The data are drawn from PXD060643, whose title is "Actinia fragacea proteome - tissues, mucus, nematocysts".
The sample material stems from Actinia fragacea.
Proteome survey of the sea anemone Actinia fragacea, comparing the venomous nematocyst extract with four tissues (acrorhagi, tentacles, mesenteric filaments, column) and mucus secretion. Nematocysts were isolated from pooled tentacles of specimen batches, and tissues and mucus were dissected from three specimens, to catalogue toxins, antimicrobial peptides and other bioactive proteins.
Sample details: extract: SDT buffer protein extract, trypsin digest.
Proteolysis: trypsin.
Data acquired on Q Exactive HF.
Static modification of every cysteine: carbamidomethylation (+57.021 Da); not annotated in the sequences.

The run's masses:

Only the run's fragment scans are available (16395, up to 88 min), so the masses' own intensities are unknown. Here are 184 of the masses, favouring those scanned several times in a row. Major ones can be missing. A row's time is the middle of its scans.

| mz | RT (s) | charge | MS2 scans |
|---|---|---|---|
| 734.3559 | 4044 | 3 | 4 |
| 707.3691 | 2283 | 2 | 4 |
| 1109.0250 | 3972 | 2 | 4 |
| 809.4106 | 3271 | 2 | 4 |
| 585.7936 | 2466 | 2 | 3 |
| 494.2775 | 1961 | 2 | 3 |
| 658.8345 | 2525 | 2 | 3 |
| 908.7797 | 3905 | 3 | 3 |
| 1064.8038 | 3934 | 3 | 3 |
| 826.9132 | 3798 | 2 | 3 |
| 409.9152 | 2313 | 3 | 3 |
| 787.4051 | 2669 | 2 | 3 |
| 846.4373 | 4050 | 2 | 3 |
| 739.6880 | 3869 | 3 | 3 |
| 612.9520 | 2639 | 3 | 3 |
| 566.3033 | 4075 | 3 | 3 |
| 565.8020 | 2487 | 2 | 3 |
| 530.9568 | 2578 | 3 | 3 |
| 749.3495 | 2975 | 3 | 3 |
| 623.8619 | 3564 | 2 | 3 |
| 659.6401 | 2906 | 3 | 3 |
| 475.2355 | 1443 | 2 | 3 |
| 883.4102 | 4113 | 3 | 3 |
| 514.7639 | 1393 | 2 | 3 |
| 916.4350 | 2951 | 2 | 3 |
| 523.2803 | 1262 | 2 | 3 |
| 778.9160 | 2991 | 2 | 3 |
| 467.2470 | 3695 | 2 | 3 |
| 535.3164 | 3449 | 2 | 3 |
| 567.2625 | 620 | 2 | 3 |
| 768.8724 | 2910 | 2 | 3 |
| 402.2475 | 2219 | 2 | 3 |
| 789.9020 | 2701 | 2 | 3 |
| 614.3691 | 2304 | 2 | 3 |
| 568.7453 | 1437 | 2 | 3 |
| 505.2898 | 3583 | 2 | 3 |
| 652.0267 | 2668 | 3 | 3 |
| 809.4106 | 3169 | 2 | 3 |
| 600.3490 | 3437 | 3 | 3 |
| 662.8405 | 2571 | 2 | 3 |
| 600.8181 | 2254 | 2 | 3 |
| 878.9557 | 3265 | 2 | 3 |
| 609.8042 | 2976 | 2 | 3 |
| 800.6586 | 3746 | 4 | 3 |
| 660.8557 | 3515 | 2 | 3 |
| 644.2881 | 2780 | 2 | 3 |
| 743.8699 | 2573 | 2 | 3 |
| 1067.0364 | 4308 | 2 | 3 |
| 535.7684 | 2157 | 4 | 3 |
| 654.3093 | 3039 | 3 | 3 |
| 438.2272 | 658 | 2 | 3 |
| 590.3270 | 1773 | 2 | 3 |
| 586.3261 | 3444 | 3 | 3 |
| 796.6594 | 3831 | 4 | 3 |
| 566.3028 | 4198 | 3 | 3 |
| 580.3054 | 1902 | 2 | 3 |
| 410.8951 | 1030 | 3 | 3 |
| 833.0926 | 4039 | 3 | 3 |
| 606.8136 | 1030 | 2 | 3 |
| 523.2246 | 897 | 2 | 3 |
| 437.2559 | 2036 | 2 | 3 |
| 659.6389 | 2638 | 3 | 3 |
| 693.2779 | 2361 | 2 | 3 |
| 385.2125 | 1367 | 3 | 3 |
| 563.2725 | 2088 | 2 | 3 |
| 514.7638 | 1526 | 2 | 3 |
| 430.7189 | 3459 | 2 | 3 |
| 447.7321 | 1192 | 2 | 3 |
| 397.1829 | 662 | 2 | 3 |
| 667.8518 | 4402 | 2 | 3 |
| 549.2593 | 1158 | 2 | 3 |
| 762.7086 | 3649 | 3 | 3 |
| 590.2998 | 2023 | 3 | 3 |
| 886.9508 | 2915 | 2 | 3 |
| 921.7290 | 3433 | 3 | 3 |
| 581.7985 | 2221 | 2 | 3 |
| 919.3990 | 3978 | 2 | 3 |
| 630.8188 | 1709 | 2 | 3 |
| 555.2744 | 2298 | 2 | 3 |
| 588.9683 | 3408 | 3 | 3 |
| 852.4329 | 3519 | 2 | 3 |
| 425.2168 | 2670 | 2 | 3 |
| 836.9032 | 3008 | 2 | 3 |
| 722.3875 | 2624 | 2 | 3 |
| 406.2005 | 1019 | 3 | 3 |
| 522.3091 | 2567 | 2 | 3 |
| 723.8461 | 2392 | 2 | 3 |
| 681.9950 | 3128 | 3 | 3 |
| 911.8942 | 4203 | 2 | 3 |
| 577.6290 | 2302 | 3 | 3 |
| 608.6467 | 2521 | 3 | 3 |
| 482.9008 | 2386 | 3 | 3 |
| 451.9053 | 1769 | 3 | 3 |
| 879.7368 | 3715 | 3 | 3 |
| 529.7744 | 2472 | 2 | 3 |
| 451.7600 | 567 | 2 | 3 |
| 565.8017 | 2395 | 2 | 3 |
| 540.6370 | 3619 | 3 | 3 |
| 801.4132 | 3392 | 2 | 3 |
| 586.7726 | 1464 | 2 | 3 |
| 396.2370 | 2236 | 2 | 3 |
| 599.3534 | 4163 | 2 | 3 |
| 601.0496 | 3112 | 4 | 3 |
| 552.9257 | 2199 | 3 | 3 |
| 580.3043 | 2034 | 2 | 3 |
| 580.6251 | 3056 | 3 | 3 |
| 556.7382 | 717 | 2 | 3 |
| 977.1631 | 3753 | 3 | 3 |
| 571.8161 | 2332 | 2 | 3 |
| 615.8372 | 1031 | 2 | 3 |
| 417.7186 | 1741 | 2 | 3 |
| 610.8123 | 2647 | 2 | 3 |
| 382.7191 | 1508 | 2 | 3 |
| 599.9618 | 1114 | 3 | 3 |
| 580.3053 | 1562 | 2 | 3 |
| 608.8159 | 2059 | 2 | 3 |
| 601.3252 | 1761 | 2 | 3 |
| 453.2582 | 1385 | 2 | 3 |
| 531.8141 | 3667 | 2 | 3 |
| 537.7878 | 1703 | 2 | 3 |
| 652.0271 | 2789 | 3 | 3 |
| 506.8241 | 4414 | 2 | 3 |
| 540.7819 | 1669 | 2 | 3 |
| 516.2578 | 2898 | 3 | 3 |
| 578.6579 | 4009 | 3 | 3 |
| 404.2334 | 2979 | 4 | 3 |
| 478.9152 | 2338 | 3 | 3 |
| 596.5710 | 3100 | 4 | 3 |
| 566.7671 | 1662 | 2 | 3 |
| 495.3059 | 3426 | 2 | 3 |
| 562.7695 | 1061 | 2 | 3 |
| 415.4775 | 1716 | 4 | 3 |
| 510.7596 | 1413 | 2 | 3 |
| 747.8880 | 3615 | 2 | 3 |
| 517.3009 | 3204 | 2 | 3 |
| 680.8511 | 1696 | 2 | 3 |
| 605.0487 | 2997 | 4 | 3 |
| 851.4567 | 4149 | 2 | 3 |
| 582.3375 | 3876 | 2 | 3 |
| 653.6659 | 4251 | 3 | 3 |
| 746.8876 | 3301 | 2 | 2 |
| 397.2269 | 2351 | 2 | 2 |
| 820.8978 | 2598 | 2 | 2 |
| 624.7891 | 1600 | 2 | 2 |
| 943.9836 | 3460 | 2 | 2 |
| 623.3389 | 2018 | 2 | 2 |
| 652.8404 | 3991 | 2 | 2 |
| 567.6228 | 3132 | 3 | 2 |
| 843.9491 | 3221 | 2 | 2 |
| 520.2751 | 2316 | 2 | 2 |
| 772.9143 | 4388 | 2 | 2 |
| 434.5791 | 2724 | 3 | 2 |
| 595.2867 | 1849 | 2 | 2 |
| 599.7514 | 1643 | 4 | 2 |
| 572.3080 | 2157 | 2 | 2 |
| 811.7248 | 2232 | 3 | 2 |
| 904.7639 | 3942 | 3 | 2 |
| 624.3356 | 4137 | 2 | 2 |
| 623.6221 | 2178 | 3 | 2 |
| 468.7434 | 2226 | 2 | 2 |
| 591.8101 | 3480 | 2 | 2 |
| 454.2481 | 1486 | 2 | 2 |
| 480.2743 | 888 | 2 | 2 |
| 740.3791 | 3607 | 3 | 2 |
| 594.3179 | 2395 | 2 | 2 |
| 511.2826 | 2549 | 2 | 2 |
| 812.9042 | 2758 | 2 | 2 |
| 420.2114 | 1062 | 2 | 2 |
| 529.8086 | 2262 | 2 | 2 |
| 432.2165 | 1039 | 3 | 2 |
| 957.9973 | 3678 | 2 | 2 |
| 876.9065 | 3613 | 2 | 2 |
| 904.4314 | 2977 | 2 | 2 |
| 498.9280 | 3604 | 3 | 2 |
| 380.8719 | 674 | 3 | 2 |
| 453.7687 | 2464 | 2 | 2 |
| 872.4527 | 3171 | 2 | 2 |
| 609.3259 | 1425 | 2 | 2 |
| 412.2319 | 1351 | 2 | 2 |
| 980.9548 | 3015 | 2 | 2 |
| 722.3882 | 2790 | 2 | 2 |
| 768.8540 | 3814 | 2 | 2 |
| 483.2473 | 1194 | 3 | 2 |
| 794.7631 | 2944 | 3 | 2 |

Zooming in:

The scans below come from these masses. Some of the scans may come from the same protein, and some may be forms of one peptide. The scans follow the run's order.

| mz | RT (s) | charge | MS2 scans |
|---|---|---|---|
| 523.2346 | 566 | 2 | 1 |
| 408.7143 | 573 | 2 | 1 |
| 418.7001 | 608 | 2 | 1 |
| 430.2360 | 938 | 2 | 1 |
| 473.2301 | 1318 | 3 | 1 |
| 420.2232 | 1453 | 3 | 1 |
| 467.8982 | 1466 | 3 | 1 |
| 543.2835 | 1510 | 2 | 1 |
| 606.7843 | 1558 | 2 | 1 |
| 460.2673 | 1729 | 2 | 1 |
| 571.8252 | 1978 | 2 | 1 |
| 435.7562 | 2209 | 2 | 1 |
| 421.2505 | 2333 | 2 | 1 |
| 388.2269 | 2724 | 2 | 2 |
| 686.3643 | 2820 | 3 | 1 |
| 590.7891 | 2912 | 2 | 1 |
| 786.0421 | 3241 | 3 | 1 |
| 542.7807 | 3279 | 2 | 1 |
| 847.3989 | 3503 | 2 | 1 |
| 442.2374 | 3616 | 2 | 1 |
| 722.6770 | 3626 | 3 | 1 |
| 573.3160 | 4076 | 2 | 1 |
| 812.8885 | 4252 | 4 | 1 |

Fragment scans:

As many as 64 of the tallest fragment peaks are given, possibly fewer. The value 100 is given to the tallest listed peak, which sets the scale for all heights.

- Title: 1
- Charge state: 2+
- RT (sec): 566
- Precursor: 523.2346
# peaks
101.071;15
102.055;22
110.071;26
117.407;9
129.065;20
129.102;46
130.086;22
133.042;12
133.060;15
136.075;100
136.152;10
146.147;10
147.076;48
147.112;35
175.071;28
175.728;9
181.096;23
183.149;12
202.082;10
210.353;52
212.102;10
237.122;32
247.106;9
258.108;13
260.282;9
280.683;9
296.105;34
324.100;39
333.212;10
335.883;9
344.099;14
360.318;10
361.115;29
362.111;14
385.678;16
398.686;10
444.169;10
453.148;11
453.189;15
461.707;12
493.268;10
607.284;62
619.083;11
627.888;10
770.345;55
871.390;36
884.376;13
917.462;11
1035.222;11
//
Proposed sequence: SSTYCNSVK
Confidence: 99%
Source protein: U-actitoxin-Avd11a-like (LOC116294107, A0A6P8HXU6, Actinia tenebrosa)
Fragment matches:
m/z 136.075: imm(Y)
m/z 607.284: y5
m/z 770.345: y6
m/z 147.076: a2
m/z 129.102: y1-H2O
m/z 324.100: internal YC
m/z 871.390: y7
m/z 147.112: y1
m/z 296.105: internal YC-CO
m/z 175.071: b2
m/z 130.086: y1-NH3
m/z 385.678: y6++
m/z 362.111: internal CNS
m/z 344.099: internal CNS-H2O
m/z 258.108: b3-H2O
m/z 133.042: imm(C(cam))
m/z 333.212: y3
m/z 202.082: internal NS

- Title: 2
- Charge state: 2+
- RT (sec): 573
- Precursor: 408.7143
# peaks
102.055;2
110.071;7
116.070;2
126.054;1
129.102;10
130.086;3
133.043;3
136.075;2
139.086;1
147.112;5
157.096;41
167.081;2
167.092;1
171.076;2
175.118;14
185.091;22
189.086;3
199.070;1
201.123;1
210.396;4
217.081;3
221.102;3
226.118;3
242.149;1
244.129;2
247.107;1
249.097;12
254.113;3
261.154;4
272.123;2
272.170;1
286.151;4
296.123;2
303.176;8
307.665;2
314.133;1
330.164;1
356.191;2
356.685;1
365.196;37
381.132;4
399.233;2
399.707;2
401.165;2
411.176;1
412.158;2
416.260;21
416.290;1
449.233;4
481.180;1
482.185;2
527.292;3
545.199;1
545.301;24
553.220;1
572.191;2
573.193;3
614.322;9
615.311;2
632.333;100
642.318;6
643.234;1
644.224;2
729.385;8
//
Proposed sequence: SPSELQR
Confidence: 99%
Source protein: Lethal(2) giant larvae protein homolog 1-like isoform X1 (LOC116296285, A0A6P8I5D4, Actinia tenebrosa)
Fragment matches:
m/z 632.333: y5
m/z 157.096: a2
m/z 365.196: y6++
m/z 545.301: y4
m/z 185.091: b2
m/z 416.260: y3
m/z 175.118: y1
m/z 614.322: y5-H2O
m/z 303.176: y2
m/z 729.385: y6
m/z 286.151: y2-NH3
m/z 217.081: internal SE
m/z 254.113: b3-H2O
m/z 527.292: y4-H2O
m/z 189.086: internal SE-CO
m/z 272.123: b3
m/z 356.191: y6-H2O++
m/z 615.311: y5-NH3
m/z 399.707: precursor-H2O++
m/z 296.123: internal PSE-H2O
m/z 307.665: y5-H2O++
m/z 399.233: y3-NH3
m/z 401.165: b4
m/z 167.081: b2-H2O
m/z 244.129: a3
m/z 102.055: imm(E)
m/z 314.133: internal PSE
m/z 242.149: internal LQ
m/z 330.164: internal SEL
m/z 356.685: y6-NH3++
m/z 199.070: internal SE-H2O

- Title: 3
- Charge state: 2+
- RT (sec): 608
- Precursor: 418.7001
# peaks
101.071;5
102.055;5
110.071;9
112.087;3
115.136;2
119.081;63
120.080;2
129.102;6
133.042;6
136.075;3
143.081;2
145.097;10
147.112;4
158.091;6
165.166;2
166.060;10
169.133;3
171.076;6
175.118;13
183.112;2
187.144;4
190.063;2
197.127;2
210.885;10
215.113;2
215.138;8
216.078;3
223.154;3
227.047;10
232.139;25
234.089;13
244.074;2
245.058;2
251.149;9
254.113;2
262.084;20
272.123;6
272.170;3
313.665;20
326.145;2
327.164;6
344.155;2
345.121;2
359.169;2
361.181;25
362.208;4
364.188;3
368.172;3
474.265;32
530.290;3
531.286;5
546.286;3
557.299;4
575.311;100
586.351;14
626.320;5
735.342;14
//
Proposed sequence: TCTLEGR
Confidence: 99%
Source protein: Lethal(2) giant larvae protein homolog 1-like isoform X1 (LOC116296285, A0A6P8I5D4, Actinia tenebrosa)
Fragment matches:
m/z 575.311: y5
m/z 474.265: y4
m/z 232.139: y2
m/z 361.181: y3
m/z 262.084: b2
m/z 735.342: y6
m/z 175.118: y1
m/z 234.089: a2
m/z 215.138: internal TL
m/z 158.091: y1-NH3
m/z 133.042: imm(C(cam))
m/z 102.055: imm(E)
m/z 187.144: internal TL-CO
m/z 557.299: y5-H2O
m/z 112.087: imm(R-NH3)
m/z 368.172: y6++
m/z 215.113: y2-NH3
m/z 197.127: internal TL-H2O
m/z 345.121: b3-H2O
m/z 244.074: b2-H2O
m/z 359.169: y6-H2O++
m/z 344.155: y3-NH3

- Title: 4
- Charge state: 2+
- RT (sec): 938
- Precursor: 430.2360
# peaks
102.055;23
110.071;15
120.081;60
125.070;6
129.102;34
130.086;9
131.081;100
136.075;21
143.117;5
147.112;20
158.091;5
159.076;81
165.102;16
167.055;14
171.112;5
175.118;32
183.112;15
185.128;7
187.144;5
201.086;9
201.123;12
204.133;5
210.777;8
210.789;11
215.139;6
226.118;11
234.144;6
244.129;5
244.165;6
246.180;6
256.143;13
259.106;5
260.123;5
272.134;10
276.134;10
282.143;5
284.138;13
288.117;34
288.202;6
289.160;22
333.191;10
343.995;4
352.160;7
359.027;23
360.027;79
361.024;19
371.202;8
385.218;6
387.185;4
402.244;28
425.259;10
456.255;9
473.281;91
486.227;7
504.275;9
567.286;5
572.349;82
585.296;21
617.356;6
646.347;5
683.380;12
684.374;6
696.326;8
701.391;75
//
Proposed sequence: SAEVALNR
Confidence: 99%
Source protein: Myosin-3-like (LOC116298278, A0A6P8I4X8, Actinia tenebrosa)
Fragment matches:
m/z 131.081: a2
m/z 473.281: y4
m/z 572.349: y5
m/z 159.076: b2
m/z 701.391: y6
m/z 288.117: b3
m/z 175.118: y1
m/z 402.244: y3
m/z 102.055: imm(E)
m/z 289.160: y2
m/z 683.380: y6-H2O
m/z 272.134: y2-NH3
m/z 456.255: y4-NH3
m/z 201.086: internal AE
m/z 185.128: internal AL
m/z 385.218: y3-NH3
m/z 171.112: internal VA
m/z 143.117: internal VA-CO
m/z 158.091: y1-NH3
m/z 260.123: a3
m/z 387.185: b4

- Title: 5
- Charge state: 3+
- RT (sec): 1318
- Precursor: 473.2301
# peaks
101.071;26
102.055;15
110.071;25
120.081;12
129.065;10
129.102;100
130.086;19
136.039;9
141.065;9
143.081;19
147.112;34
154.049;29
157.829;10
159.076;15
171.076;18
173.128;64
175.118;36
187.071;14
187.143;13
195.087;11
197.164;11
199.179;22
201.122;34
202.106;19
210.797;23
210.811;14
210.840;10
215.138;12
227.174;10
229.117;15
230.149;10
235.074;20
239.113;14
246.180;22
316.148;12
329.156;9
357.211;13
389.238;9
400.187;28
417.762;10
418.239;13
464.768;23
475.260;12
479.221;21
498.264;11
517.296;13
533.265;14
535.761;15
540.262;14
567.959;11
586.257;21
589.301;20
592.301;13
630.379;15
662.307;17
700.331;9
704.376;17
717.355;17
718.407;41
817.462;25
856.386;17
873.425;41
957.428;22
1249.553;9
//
Proposed sequence: SM[+15.9949]LITGHEDGSVR
Confidence: 99%
Source protein: Lethal(2) giant larvae protein homolog 1-like isoform X1 (LOC116296285, A0A6P8I5D4, Actinia tenebrosa)
Fragment matches:
m/z 175.118: y1
m/z 400.187: y7++
m/z 110.071: imm(H)
m/z 957.428: y9
m/z 479.221: y9++
m/z 235.074: b2
m/z 171.076: b2-CH4SO
m/z 856.386: y8
m/z 662.307: y6
m/z 535.761: y10++
m/z 102.055: imm(E)
m/z 533.265: y5
m/z 592.301: y11++
m/z 418.239: y4
Another precursor seems to contribute: HTFEALQNSNVR [z=3] - b2 239.113, y4 475.260, b5 586.257, y5 589.301, y6 717.355

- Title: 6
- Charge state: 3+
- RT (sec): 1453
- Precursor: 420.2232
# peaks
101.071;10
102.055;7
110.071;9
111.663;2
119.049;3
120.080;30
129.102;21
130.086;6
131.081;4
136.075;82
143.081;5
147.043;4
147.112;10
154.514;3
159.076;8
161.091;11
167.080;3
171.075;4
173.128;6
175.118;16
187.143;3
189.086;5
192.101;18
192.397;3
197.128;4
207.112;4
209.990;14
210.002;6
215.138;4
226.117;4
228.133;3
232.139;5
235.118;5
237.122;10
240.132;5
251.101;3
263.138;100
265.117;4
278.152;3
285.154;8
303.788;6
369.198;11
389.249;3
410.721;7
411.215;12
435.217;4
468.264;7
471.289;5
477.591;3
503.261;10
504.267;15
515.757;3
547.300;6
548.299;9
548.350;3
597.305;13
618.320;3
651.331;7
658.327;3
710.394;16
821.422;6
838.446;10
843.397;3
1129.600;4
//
Proposed sequence: YTGVQLEVHGR
Confidence: 99%
Source protein: Huntingtin-interacting protein 1-related protein-like (LOC116305098, A0A6P8IUS2, Actinia tenebrosa)
Fragment matches:
m/z 136.075: imm(Y)
m/z 175.118: y1
m/z 710.394: y6
m/z 597.305: y5
m/z 411.215: y7-NH3++
m/z 369.198: y3
m/z 237.122: a2
m/z 101.071: imm(Q)
m/z 838.446: y7
m/z 110.071: imm(H)
m/z 548.299: y10++
m/z 285.154: internal GVQ
m/z 468.264: y4
m/z 410.721: y7-H2O++
m/z 102.055: imm(E)
m/z 821.422: y7-NH3
m/z 232.139: y2
m/z 265.117: b2

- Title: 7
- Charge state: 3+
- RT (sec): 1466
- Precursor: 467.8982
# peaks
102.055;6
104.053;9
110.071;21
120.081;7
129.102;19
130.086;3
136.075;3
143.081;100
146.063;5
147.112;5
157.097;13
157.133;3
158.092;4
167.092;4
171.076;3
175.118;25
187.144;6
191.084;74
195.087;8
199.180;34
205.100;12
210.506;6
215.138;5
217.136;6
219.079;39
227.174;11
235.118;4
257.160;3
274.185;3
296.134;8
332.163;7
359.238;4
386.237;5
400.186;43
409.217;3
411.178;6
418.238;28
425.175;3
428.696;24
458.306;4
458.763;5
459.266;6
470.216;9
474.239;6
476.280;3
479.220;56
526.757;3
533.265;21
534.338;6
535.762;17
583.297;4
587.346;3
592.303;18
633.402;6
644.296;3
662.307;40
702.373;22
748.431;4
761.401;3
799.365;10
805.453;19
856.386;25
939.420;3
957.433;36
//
Relative to scan 5, this peptide measures about 16.00 Da lighter. Shared peaks include that scan's y5, y6, y7++, y8, y9, y9++, y10++ and y11++. Moved by the same mass: that scan's b2 to 219.079.
Proposed sequence: SMLITGHEDGSVR
Confidence: 99%
Source protein: Lethal(2) giant larvae protein homolog 1-like isoform X1 (LOC116296285, A0A6P8I5D4, Actinia tenebrosa)
Fragment matches:
m/z 191.084: a2
m/z 479.220: y9++
m/z 400.186: y7++
m/z 662.307: y6
m/z 219.079: b2
m/z 957.433: y9
m/z 199.180: internal LI-CO
m/z 418.238: y4
m/z 856.386: y8
m/z 175.118: y1
m/z 428.696: y8++
m/z 110.071: imm(H)
m/z 533.265: y5
m/z 592.303: y11++
m/z 535.762: y10++
m/z 227.174: internal LI
m/z 799.365: y7
m/z 470.216: y9-H2O++
m/z 104.053: imm(M)
m/z 296.134: internal TGH
m/z 195.087: internal GH
m/z 332.163: b3
m/z 102.055: imm(E)
m/z 187.144: internal IT-CO
m/z 215.138: internal IT
m/z 158.092: y1-NH3
m/z 167.092: internal GH-CO
m/z 583.297: y11-H2O++
m/z 644.296: y6-H2O
m/z 526.757: y10-H2O++
m/z 939.420: y9-H2O
m/z 409.217: internal ITGH
m/z 257.160: y2-NH3
m/z 274.185: y2
m/z 425.175: internal TGHE

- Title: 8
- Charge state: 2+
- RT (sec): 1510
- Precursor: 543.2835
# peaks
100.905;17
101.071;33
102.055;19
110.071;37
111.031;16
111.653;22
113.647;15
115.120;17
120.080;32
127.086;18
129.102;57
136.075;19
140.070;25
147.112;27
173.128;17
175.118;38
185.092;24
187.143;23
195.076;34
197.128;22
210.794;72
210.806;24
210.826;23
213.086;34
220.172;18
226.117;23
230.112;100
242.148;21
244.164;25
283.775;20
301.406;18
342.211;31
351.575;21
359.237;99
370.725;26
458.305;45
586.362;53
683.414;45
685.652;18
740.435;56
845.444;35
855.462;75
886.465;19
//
Proposed sequence: ETDGPQVALR
Confidence: 99%
Source protein: ADP-ribosylation factor-binding protein GGA2-like (LOC116298437, A0A6P8ICM4, Actinia tenebrosa)
Fragment matches:
m/z 359.237: y3
m/z 855.462: y8
m/z 740.435: y7
m/z 586.362: y5
m/z 683.414: y6
m/z 458.305: y4
m/z 175.118: y1
m/z 213.086: b2-H2O
m/z 101.071: imm(Q)
m/z 342.211: y6++
m/z 370.725: y7++
m/z 102.055: a1

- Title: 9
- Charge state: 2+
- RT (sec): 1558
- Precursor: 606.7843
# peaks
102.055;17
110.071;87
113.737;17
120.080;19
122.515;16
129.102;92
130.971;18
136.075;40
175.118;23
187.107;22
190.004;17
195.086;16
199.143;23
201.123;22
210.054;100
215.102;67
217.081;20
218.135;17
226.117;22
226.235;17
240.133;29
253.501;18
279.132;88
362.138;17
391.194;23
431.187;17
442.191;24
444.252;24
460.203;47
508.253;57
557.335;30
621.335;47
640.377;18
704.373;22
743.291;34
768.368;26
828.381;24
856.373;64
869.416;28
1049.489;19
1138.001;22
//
Proposed sequence: VDETM[+15.9949]LSM[+15.9949]VR
Confidence: 99%
Source protein: Lethal(2) giant larvae protein homolog 1-like isoform X1 (LOC116296285, A0A6P8I5D4, Actinia tenebrosa)
Fragment matches:
m/z 215.102: b2
m/z 508.253: y4
m/z 621.335: y5
m/z 557.335: y5-CH4SO
m/z 869.416: y7
m/z 768.368: y6
m/z 444.252: y4-CH4SO
m/z 175.118: y1
m/z 704.373: y6-CH4SO
m/z 187.107: a2
m/z 1049.489: y9-CH4SO
m/z 102.055: imm(E)

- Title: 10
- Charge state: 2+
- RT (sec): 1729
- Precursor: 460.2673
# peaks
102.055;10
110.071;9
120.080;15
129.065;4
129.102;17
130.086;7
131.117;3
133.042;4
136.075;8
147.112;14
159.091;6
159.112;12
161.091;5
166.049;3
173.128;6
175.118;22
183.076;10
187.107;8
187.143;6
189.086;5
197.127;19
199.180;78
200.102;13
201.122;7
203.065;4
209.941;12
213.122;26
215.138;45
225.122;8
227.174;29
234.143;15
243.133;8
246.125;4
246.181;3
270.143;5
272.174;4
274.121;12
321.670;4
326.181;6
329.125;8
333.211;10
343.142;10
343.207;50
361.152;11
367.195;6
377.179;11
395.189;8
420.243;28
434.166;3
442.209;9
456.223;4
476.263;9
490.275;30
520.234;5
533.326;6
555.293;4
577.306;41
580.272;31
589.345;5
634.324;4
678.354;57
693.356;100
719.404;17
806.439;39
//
Proposed sequence: ILLCSVSK
Confidence: 99%
Source protein: Lethal(2) giant larvae protein homolog 1-like isoform X1 (LOC116296285, A0A6P8I5D4, Actinia tenebrosa)
Fragment matches:
m/z 693.356: y6
m/z 199.180: a2
m/z 806.439: y7
m/z 580.272: y5
m/z 227.174: b2
m/z 420.243: y4
m/z 129.102: y1-H2O
m/z 234.143: y2
m/z 147.112: y1
m/z 361.152: internal LCS
m/z 333.211: y3
m/z 343.142: internal LCS-H2O
m/z 130.086: y1-NH3
m/z 133.042: imm(C(cam))
m/z 434.166: internal CSVS
Another precursor seems to contribute: ELTSFPAR [z=2] - y1 175.118, b2 243.133, y3 343.207, y4 490.275, y5 577.306, y6 678.354

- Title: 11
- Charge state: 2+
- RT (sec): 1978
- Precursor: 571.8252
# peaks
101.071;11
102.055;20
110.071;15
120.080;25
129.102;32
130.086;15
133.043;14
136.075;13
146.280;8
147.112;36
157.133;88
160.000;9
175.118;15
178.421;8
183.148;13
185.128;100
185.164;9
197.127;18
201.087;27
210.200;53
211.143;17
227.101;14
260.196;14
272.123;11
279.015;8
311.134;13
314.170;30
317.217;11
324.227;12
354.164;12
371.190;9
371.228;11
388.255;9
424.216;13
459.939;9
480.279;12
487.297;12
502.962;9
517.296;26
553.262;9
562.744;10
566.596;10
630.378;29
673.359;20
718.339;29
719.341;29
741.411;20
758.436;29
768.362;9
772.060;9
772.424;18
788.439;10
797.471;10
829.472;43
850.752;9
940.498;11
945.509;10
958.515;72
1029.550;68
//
Proposed sequence: unknown

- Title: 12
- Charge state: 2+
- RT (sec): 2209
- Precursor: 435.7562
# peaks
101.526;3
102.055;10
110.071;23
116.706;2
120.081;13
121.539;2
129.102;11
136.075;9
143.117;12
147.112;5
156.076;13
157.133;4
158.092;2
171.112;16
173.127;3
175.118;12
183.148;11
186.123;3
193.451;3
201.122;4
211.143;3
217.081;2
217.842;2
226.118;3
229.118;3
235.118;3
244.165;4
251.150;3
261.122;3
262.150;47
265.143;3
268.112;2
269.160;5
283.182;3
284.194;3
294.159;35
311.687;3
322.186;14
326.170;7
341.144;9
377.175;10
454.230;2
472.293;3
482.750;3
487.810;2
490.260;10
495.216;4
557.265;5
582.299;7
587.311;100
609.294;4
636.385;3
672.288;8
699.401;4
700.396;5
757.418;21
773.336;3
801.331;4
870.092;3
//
Proposed sequence: IGIPLDSR
Confidence: 99%
Source protein: Dihydrolipoyl dehydrogenase (LOC116287806, A0A6P8H1U8, Actinia tenebrosa)
Fragment matches:
m/z 587.311: y5
m/z 262.150: y2
m/z 294.159: y5++
m/z 757.418: y7
m/z 171.112: b2
m/z 143.117: a2
m/z 175.118: y1
m/z 183.148: internal IP-CO
m/z 377.175: y3
m/z 490.260: y4
m/z 326.170: internal PLD
m/z 700.396: y6
m/z 201.122: internal LD-CO
m/z 211.143: internal IP
m/z 229.118: internal LD
m/z 284.194: b3
m/z 158.092: y1-NH3

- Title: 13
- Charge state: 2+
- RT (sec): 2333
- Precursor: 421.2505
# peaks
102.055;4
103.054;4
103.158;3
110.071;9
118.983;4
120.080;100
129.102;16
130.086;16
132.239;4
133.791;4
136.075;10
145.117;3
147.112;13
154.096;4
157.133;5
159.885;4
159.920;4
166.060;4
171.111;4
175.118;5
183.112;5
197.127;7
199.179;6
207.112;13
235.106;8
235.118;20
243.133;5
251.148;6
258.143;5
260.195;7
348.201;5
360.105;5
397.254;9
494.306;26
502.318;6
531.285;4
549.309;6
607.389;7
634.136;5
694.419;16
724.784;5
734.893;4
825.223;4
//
Proposed sequence: FSLPHLK
Confidence: 99%
Source protein: Lethal(2) giant larvae protein homolog 1-like isoform X1 (LOC116296285, A0A6P8I5D4, Actinia tenebrosa)
Fragment matches:
m/z 120.080: imm(F)
m/z 494.306: y4
m/z 235.118: internal PH
m/z 129.102: y1-H2O
m/z 694.419: y6
m/z 130.086: y1-NH3
m/z 147.112: y1
m/z 207.112: a2
m/z 110.071: imm(H)
m/z 397.254: y3
m/z 235.106: b2
m/z 607.389: y5
m/z 260.195: y2
m/z 251.148: internal HL
m/z 348.201: internal LPH

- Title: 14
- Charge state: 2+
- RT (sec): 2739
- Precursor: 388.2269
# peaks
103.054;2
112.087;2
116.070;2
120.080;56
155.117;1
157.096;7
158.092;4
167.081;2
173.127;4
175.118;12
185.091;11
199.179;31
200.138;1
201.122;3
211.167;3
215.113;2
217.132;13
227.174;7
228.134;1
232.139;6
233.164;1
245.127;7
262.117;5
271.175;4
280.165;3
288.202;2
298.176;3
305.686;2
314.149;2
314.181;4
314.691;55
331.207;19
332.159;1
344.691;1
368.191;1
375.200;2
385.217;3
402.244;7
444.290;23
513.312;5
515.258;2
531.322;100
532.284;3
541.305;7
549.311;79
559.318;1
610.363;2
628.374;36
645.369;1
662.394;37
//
Proposed sequence: LMSVGLR
Confidence: 90%
Source protein: F-box/LRR-repeat protein 2-like (LOC116292081, A0A6P8HRB1, Actinia tenebrosa)
Fragment matches:
m/z 531.322: y5
m/z 444.290: y4
m/z 175.118: y1
m/z 245.127: b2
m/z 513.312: y5-H2O
m/z 271.175: y2-NH3
m/z 158.092: y1-NH3
m/z 112.087: imm(R-NH3)
m/z 288.202: y2
m/z 314.149: b3-H2O
m/z 332.159: b3

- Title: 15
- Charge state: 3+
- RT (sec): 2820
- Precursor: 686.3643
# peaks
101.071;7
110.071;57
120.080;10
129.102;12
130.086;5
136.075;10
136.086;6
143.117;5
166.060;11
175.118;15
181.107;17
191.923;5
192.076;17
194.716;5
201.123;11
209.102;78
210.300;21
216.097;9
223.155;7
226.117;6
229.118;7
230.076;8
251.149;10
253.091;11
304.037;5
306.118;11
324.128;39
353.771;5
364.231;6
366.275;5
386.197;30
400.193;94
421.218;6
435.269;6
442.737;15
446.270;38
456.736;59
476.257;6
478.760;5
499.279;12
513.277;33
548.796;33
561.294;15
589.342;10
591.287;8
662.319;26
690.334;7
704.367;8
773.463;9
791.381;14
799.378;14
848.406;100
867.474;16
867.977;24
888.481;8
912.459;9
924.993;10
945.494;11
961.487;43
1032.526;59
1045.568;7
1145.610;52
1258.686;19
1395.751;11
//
Proposed sequence: AHDPQLHLLAIGTEDGTLR
Confidence: 99%
Source protein: Lethal(2) giant larvae protein homolog 1-like isoform X1 (LOC116296285, A0A6P8I5D4, Actinia tenebrosa)
Fragment matches:
m/z 848.406: y8
m/z 400.193: b7++
m/z 209.102: b2
m/z 1032.526: y10
m/z 456.736: b8++
m/z 110.071: imm(H)
m/z 1145.610: y11
m/z 961.487: y9
m/z 324.128: b3
m/z 446.270: y4
m/z 548.796: b10++
m/z 513.277: b9++
m/z 662.319: b6
m/z 867.977: y16++ 13C
m/z 1258.686: y12
m/z 181.107: a2
m/z 867.474: y16++
m/z 561.294: y5
m/z 175.118: y1
m/z 791.381: y7
m/z 799.378: b7
m/z 306.118: b3-H2O
m/z 1395.751: y13
m/z 253.091: internal HD
m/z 251.149: internal LH
m/z 924.993: y17++
m/z 589.342: internal PQLHL
m/z 912.459: b8
m/z 223.155: internal LH-CO
m/z 690.334: y6
m/z 101.071: imm(Q)
m/z 476.257: internal PQLH
m/z 226.117: internal PQ
m/z 364.231: internal LHL
m/z 435.269: internal HLLA

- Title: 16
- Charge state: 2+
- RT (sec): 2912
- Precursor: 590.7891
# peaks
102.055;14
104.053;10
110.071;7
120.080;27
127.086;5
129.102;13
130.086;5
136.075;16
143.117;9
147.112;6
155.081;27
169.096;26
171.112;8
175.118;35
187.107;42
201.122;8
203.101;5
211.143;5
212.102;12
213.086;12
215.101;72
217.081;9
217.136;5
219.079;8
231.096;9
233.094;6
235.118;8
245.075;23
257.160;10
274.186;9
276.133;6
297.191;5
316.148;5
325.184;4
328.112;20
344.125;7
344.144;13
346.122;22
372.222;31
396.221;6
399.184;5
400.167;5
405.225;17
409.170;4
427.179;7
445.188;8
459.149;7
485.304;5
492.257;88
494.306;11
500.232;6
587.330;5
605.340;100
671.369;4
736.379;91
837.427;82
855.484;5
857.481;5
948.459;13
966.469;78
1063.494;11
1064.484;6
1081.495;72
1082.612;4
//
Against scan 9, the neutral mass is about 31.99 Da lighter. The peaks in common include scan 9's b2 and y1. Moved by the same mass: that scan's y6 to 736.379, y7 to 837.427.
Proposed sequence: VDETMLSMVR
Confidence: 99%
Source protein: Lethal(2) giant larvae protein homolog 1-like isoform X1 (LOC116296285, A0A6P8I5D4, Actinia tenebrosa)
Fragment matches:
m/z 605.340: y5
m/z 736.379: y6
m/z 492.257: y4
m/z 837.427: y7
m/z 966.469: y8
m/z 1081.495: y9
m/z 215.101: b2
m/z 187.107: a2
m/z 175.118: y1
m/z 245.075: internal DE
m/z 346.122: internal DET
m/z 328.112: internal DET-H2O
m/z 405.225: y3
m/z 102.055: imm(E)
m/z 948.459: y8-H2O
m/z 344.144: b3
m/z 213.086: internal ET-H2O
m/z 1063.494: y9-H2O
m/z 104.053: imm(M)
m/z 257.160: y2-NH3
m/z 217.081: internal DE-CO
m/z 274.186: y2
m/z 231.096: internal ET
m/z 445.188: b4
m/z 219.079: internal SM
m/z 201.122: internal LS
m/z 427.179: b4-H2O
m/z 233.094: internal TM
m/z 203.101: internal ET-CO
m/z 316.148: a3
m/z 587.330: y5-H2O

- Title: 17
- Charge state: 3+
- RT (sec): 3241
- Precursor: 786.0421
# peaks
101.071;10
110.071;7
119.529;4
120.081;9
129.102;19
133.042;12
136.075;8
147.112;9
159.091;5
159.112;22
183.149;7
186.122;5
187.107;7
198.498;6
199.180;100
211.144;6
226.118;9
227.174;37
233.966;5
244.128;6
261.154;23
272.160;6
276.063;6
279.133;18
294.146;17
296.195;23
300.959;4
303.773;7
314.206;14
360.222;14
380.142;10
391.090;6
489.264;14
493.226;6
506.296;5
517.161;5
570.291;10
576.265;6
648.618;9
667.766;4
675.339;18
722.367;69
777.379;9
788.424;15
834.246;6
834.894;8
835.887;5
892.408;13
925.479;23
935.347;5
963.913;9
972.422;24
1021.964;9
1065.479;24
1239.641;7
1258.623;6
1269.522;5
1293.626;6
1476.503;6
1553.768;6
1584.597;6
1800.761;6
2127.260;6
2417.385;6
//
Proposed sequence: IISVCDDGEQNSIHLWEVNK
Confidence: 90%
Source protein: Lethal(2) giant larvae protein homolog 1-like isoform X1 (LOC116296285, A0A6P8I5D4, Actinia tenebrosa)
Fragment matches:
m/z 199.180: a2
m/z 227.174: b2
m/z 1065.479: y18++
m/z 972.422: y16++
m/z 296.195: b3-H2O
m/z 261.154: y2
m/z 925.479: y7
m/z 159.112: internal SV-CO
m/z 129.102: y1-H2O
m/z 675.339: y5
m/z 788.424: y6
m/z 314.206: b3
m/z 489.264: y4
m/z 360.222: y3
m/z 892.408: y15++
m/z 133.042: imm(C(cam))
m/z 101.071: imm(Q)
m/z 147.112: y1
m/z 1021.964: y17++
m/z 963.913: y16-NH3++
m/z 777.379: y13++
m/z 834.894: y14++
m/z 187.107: internal SV
m/z 1239.641: y10
m/z 110.071: imm(H)
m/z 1553.768: y13
m/z 391.090: internal CDD
m/z 276.063: internal CD
m/z 244.128: y2-NH3
m/z 159.091: imm(W)

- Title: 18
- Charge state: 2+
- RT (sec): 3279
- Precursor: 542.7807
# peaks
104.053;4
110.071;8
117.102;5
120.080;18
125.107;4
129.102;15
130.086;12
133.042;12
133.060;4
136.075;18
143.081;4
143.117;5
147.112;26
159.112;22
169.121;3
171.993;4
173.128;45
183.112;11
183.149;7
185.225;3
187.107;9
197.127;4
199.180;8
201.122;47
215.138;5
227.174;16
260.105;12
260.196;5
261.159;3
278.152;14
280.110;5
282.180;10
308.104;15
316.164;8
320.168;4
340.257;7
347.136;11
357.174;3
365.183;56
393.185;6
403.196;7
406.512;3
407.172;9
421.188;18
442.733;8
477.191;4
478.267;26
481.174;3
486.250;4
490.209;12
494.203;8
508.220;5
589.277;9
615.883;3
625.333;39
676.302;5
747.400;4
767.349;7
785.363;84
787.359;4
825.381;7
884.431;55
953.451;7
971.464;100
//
Proposed sequence: ISVCFLSMK
Confidence: 99%
Source protein: Lethal(2) giant larvae protein homolog 1-like isoform X1 (LOC116296285, A0A6P8I5D4, Actinia tenebrosa)
Fragment matches:
m/z 971.464: y8
m/z 785.363: y6
m/z 365.183: y3
m/z 884.431: y7
m/z 201.122: b2
m/z 173.128: a2
m/z 625.333: y5
m/z 478.267: y4
m/z 147.112: y1
m/z 159.112: internal SV-CO
m/z 120.080: imm(F)
m/z 421.188: internal CFL
m/z 308.104: internal CF
m/z 129.102: y1-H2O
m/z 278.152: y2
m/z 260.105: internal VC
m/z 133.042: imm(C(cam))
m/z 130.086: y1-NH3
m/z 347.136: internal SVC
m/z 183.112: b2-H2O
m/z 282.180: b3-H2O
m/z 407.172: internal VCF
m/z 589.277: b5-H2O
m/z 187.107: internal SV
m/z 494.203: internal SVCF
m/z 953.451: y8-H2O
m/z 767.349: y6-H2O
m/z 393.185: y6++
m/z 280.110: internal CF-CO
m/z 508.220: internal CFLS
m/z 104.053: imm(M)
m/z 261.159: internal FL

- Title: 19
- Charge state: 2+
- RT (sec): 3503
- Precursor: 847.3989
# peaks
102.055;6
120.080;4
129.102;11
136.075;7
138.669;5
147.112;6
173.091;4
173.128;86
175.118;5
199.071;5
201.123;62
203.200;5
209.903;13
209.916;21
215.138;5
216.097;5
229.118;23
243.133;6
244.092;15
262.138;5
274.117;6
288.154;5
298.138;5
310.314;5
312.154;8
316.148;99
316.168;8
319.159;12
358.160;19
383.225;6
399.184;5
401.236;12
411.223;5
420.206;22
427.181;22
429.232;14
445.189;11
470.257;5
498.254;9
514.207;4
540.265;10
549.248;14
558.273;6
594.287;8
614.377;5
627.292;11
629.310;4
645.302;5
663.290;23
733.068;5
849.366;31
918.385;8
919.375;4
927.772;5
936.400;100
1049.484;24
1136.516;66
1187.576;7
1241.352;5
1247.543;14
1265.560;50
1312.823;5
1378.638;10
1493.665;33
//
Proposed sequence: SIDLESISWNETGDK
Confidence: 99%
Source protein: Lethal(2) giant larvae protein homolog 1-like isoform X1 (LOC116296285, A0A6P8I5D4, Actinia tenebrosa)
Fragment matches:
m/z 936.400: y8
m/z 316.148: b3
m/z 173.128: a2
m/z 1136.516: y10
m/z 201.123: b2
m/z 1265.560: y11
m/z 1493.665: y13
m/z 849.366: y7
m/z 1049.484: y9
m/z 229.118: internal ID
m/z 663.290: y6
m/z 420.206: y4
m/z 358.160: internal DLE
m/z 244.092: internal NE
m/z 429.232: b4
m/z 1247.543: y11-H2O
m/z 549.248: y5
m/z 319.159: y3
m/z 401.236: a4
m/z 445.189: internal DLES
m/z 627.292: b6-H2O
m/z 129.102: y1-H2O
m/z 540.265: b5-H2O
m/z 1378.638: y12
m/z 918.385: y8-H2O
m/z 558.273: b5
m/z 274.117: internal SW
m/z 243.133: internal LE
m/z 102.055: imm(E)
m/z 147.112: y1
m/z 215.138: internal LE-CO
m/z 216.097: internal NE-CO
m/z 262.138: y2
m/z 411.223: b4-H2O
m/z 288.154: a3
m/z 298.138: b3-H2O
m/z 645.302: b6
m/z 919.375: y8-NH3

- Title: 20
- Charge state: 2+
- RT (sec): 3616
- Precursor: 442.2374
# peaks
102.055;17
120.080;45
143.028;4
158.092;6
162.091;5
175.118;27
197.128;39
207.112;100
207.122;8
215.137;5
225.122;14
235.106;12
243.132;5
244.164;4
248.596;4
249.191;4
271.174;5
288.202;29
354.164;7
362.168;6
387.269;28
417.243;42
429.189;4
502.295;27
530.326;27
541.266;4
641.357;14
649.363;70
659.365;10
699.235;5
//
Proposed sequence: SFFDVLR
Confidence: 99%
Source protein: Uncharacterized protein LOC116288498 isoform X1 (LOC116288498, A0A6P8HF14, Actinia tenebrosa)
Fragment matches:
m/z 207.112: a2
m/z 649.363: y5
m/z 120.080: imm(F)
m/z 288.202: y2
m/z 387.269: y3
m/z 175.118: y1
m/z 502.295: y4
m/z 235.106: b2
m/z 158.092: y1-NH3
m/z 362.168: internal FDV
m/z 271.174: y2-NH3

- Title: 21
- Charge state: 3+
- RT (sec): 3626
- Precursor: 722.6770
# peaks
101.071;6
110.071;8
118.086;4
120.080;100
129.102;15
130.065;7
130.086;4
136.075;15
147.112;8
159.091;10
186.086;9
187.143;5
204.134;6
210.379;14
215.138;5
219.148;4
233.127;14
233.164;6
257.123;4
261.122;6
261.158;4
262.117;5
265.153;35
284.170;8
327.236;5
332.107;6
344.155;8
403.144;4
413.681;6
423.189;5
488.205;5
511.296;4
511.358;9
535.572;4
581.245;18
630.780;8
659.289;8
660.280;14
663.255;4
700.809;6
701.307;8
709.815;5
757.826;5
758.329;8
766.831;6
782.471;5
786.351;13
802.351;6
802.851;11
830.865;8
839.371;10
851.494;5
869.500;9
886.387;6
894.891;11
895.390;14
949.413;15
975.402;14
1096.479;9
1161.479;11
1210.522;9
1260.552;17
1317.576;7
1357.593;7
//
Proposed sequence: DGVHHNPSMWVGTNAGQIFV
Confidence: 99%
Source protein: Lethal(2) giant larvae protein homolog 1-like isoform X1 (LOC116296285, A0A6P8I5D4, Actinia tenebrosa)
Fragment matches:
m/z 120.080: imm(F)
m/z 265.153: y2
m/z 581.245: b10++
m/z 1260.552: b11
m/z 895.390: b17++ 13C
m/z 660.280: b6
m/z 975.402: b9
m/z 1161.479: b10
m/z 894.891: b17++
m/z 802.851: b15++ 13C
m/z 159.091: imm(W)
m/z 186.086: internal NA
m/z 630.780: b11++
m/z 701.307: b13-NH3++
m/z 110.071: imm(H)
m/z 758.329: b14-NH3++
m/z 830.865: b16++
m/z 659.289: b12++
m/z 344.155: internal GTNA
m/z 1317.576: b12
m/z 700.809: b13-H2O++
m/z 413.681: b8-H2O++
m/z 766.831: b14++
m/z 233.164: internal IF-CO
m/z 802.351: b15++
m/z 101.071: imm(Q)
m/z 886.387: b17-NH3++
m/z 757.826: b14-H2O++
m/z 709.815: b13++
m/z 488.205: b9++
m/z 118.086: y1
m/z 257.123: internal AGQ
m/z 261.158: internal IF

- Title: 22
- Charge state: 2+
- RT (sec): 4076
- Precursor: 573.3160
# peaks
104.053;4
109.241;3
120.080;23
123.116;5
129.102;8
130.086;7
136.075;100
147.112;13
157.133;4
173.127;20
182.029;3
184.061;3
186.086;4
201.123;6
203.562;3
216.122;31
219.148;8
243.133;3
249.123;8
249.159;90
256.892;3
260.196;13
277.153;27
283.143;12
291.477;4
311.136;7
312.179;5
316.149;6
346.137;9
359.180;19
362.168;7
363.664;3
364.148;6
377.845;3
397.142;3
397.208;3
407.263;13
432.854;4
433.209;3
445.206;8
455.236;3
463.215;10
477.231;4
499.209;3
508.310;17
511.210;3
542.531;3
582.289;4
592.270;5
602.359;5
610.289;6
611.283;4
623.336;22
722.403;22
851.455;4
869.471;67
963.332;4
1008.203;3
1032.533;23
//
Proposed sequence: IYFVDTFLK
Confidence: 99%
Source protein: Lethal(2) giant larvae protein homolog 1-like isoform X1 (LOC116296285, A0A6P8I5D4, Actinia tenebrosa)
Fragment matches:
m/z 136.075: imm(Y)
m/z 249.159: a2
m/z 869.471: y7
m/z 277.153: b2
m/z 120.080: imm(F)
m/z 1032.533: y8
m/z 623.336: y5
m/z 722.403: y6
m/z 508.310: y4
m/z 407.263: y3
m/z 260.196: y2
m/z 147.112: y1
m/z 283.143: internal YF-CO
m/z 463.215: internal FVDT
m/z 346.137: internal DTF-H2O
m/z 129.102: y1-H2O
m/z 249.123: internal TF
m/z 362.168: internal FVD
m/z 311.136: internal YF
m/z 130.086: y1-NH3
m/z 316.149: internal VDT
m/z 364.148: internal DTF
m/z 477.231: internal DTFL
m/z 851.455: y7-H2O

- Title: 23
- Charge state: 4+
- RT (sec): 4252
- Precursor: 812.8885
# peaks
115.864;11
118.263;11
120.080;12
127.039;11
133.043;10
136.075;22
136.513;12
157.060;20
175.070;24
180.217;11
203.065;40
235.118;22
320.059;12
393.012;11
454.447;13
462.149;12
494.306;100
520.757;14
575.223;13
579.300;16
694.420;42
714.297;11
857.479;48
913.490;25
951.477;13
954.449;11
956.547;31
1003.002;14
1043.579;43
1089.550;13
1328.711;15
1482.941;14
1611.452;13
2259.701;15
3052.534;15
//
Proposed sequence: SDDSGLVYHCLACLSNQGDLSVYSIPHLK
Confidence: 90%
Source protein: Lethal(2) giant larvae protein homolog 1-like isoform X1 (LOC116296285, A0A6P8I5D4, Actinia tenebrosa)
Fragment matches:
m/z 494.306: y4
m/z 857.479: y7
m/z 1043.579: y9
m/z 694.420: y6
m/z 203.065: b2
m/z 956.547: y8
m/z 175.070: a2
m/z 136.075: imm(Y)
m/z 235.118: internal PH
m/z 1328.711: y12
m/z 575.223: b6
m/z 462.149: b5
m/z 133.043: imm(C(cam))

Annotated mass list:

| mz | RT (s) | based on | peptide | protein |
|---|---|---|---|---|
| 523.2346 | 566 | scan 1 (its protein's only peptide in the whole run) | SSTYCNSVK | U-actitoxin-Avd11a-like (A0A6P8HXU6) (rests on one peptide) |
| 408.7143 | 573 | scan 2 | SPSELQR | Lethal(2) giant larvae protein homolog 1-like isoform X1 (A0A6P8I5D4) |
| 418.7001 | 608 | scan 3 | TCTLEGR | Lethal(2) giant larvae protein homolog 1-like isoform X1 (A0A6P8I5D4) |
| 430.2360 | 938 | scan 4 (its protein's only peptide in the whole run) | SAEVALNR | Myosin-3-like (A0A6P8I4X8) (rests on one peptide) |
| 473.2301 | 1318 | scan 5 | SM[+15.9949]LITGHEDGSVR | Lethal(2) giant larvae protein homolog 1-like isoform X1 (A0A6P8I5D4) |
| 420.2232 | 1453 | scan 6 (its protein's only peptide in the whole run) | YTGVQLEVHGR | Huntingtin-interacting protein 1-related protein-like (A0A6P8IUS2) (rests on one peptide) |
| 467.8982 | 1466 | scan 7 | SMLITGHEDGSVR | Lethal(2) giant larvae protein homolog 1-like isoform X1 (A0A6P8I5D4) |
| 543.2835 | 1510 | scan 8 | ETDGPQVALR | ADP-ribosylation factor-binding protein GGA2-like (A0A6P8ICM4) |
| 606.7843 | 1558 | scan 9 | VDETM[+15.9949]LSM[+15.9949]VR | Lethal(2) giant larvae protein homolog 1-like isoform X1 (A0A6P8I5D4) |
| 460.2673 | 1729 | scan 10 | ILLCSVSK | Lethal(2) giant larvae protein homolog 1-like isoform X1 (A0A6P8I5D4) |
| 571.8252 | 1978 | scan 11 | unassigned | - |
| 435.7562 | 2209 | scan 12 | IGIPLDSR | Dihydrolipoyl dehydrogenase (A0A6P8H1U8) |
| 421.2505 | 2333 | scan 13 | FSLPHLK | Lethal(2) giant larvae protein homolog 1-like isoform X1 (A0A6P8I5D4) |
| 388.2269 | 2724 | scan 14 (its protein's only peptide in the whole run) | LMSVGLR | F-box/LRR-repeat protein 2-like (A0A6P8HRB1) (rests on one peptide) |
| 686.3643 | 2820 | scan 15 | AHDPQLHLLAIGTEDGTLR | Lethal(2) giant larvae protein homolog 1-like isoform X1 (A0A6P8I5D4) |
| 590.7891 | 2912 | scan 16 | VDETMLSMVR | Lethal(2) giant larvae protein homolog 1-like isoform X1 (A0A6P8I5D4) |
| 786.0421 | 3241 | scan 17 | IISVCDDGEQNSIHLWEVNK | Lethal(2) giant larvae protein homolog 1-like isoform X1 (A0A6P8I5D4) |
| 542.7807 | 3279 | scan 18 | ISVCFLSMK | Lethal(2) giant larvae protein homolog 1-like isoform X1 (A0A6P8I5D4) |
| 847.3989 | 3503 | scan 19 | SIDLESISWNETGDK | Lethal(2) giant larvae protein homolog 1-like isoform X1 (A0A6P8I5D4) |
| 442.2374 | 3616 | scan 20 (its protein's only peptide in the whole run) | SFFDVLR | Uncharacterized protein LOC116288498 isoform X1 (A0A6P8HF14) (rests on one peptide) |
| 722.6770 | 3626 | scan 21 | DGVHHNPSMWVGTNAGQIFV | Lethal(2) giant larvae protein homolog 1-like isoform X1 (A0A6P8I5D4) |
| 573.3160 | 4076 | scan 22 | IYFVDTFLK | Lethal(2) giant larvae protein homolog 1-like isoform X1 (A0A6P8I5D4) |
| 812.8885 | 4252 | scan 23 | SDDSGLVYHCLACLSNQGDLSVYSIPHLK | Lethal(2) giant larvae protein homolog 1-like isoform X1 (A0A6P8I5D4) |

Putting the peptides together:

- Scans 2, 3, 5, 7, 9, 10, 13, 15, 16, 17, 18, 19, 21, 22 and 23: 13 peptides of Lethal(2) giant larvae protein homolog 1-like isoform X1 (LOC116296285, A0A6P8I5D4, Actinia tenebrosa). These scans cover residues 44-62, 93-112, 124-130, 134-142, 229-243, 429-441, 504-511, 693-702, 704-732, 807-813, 840-868 and 900-906 of its 1192 residues.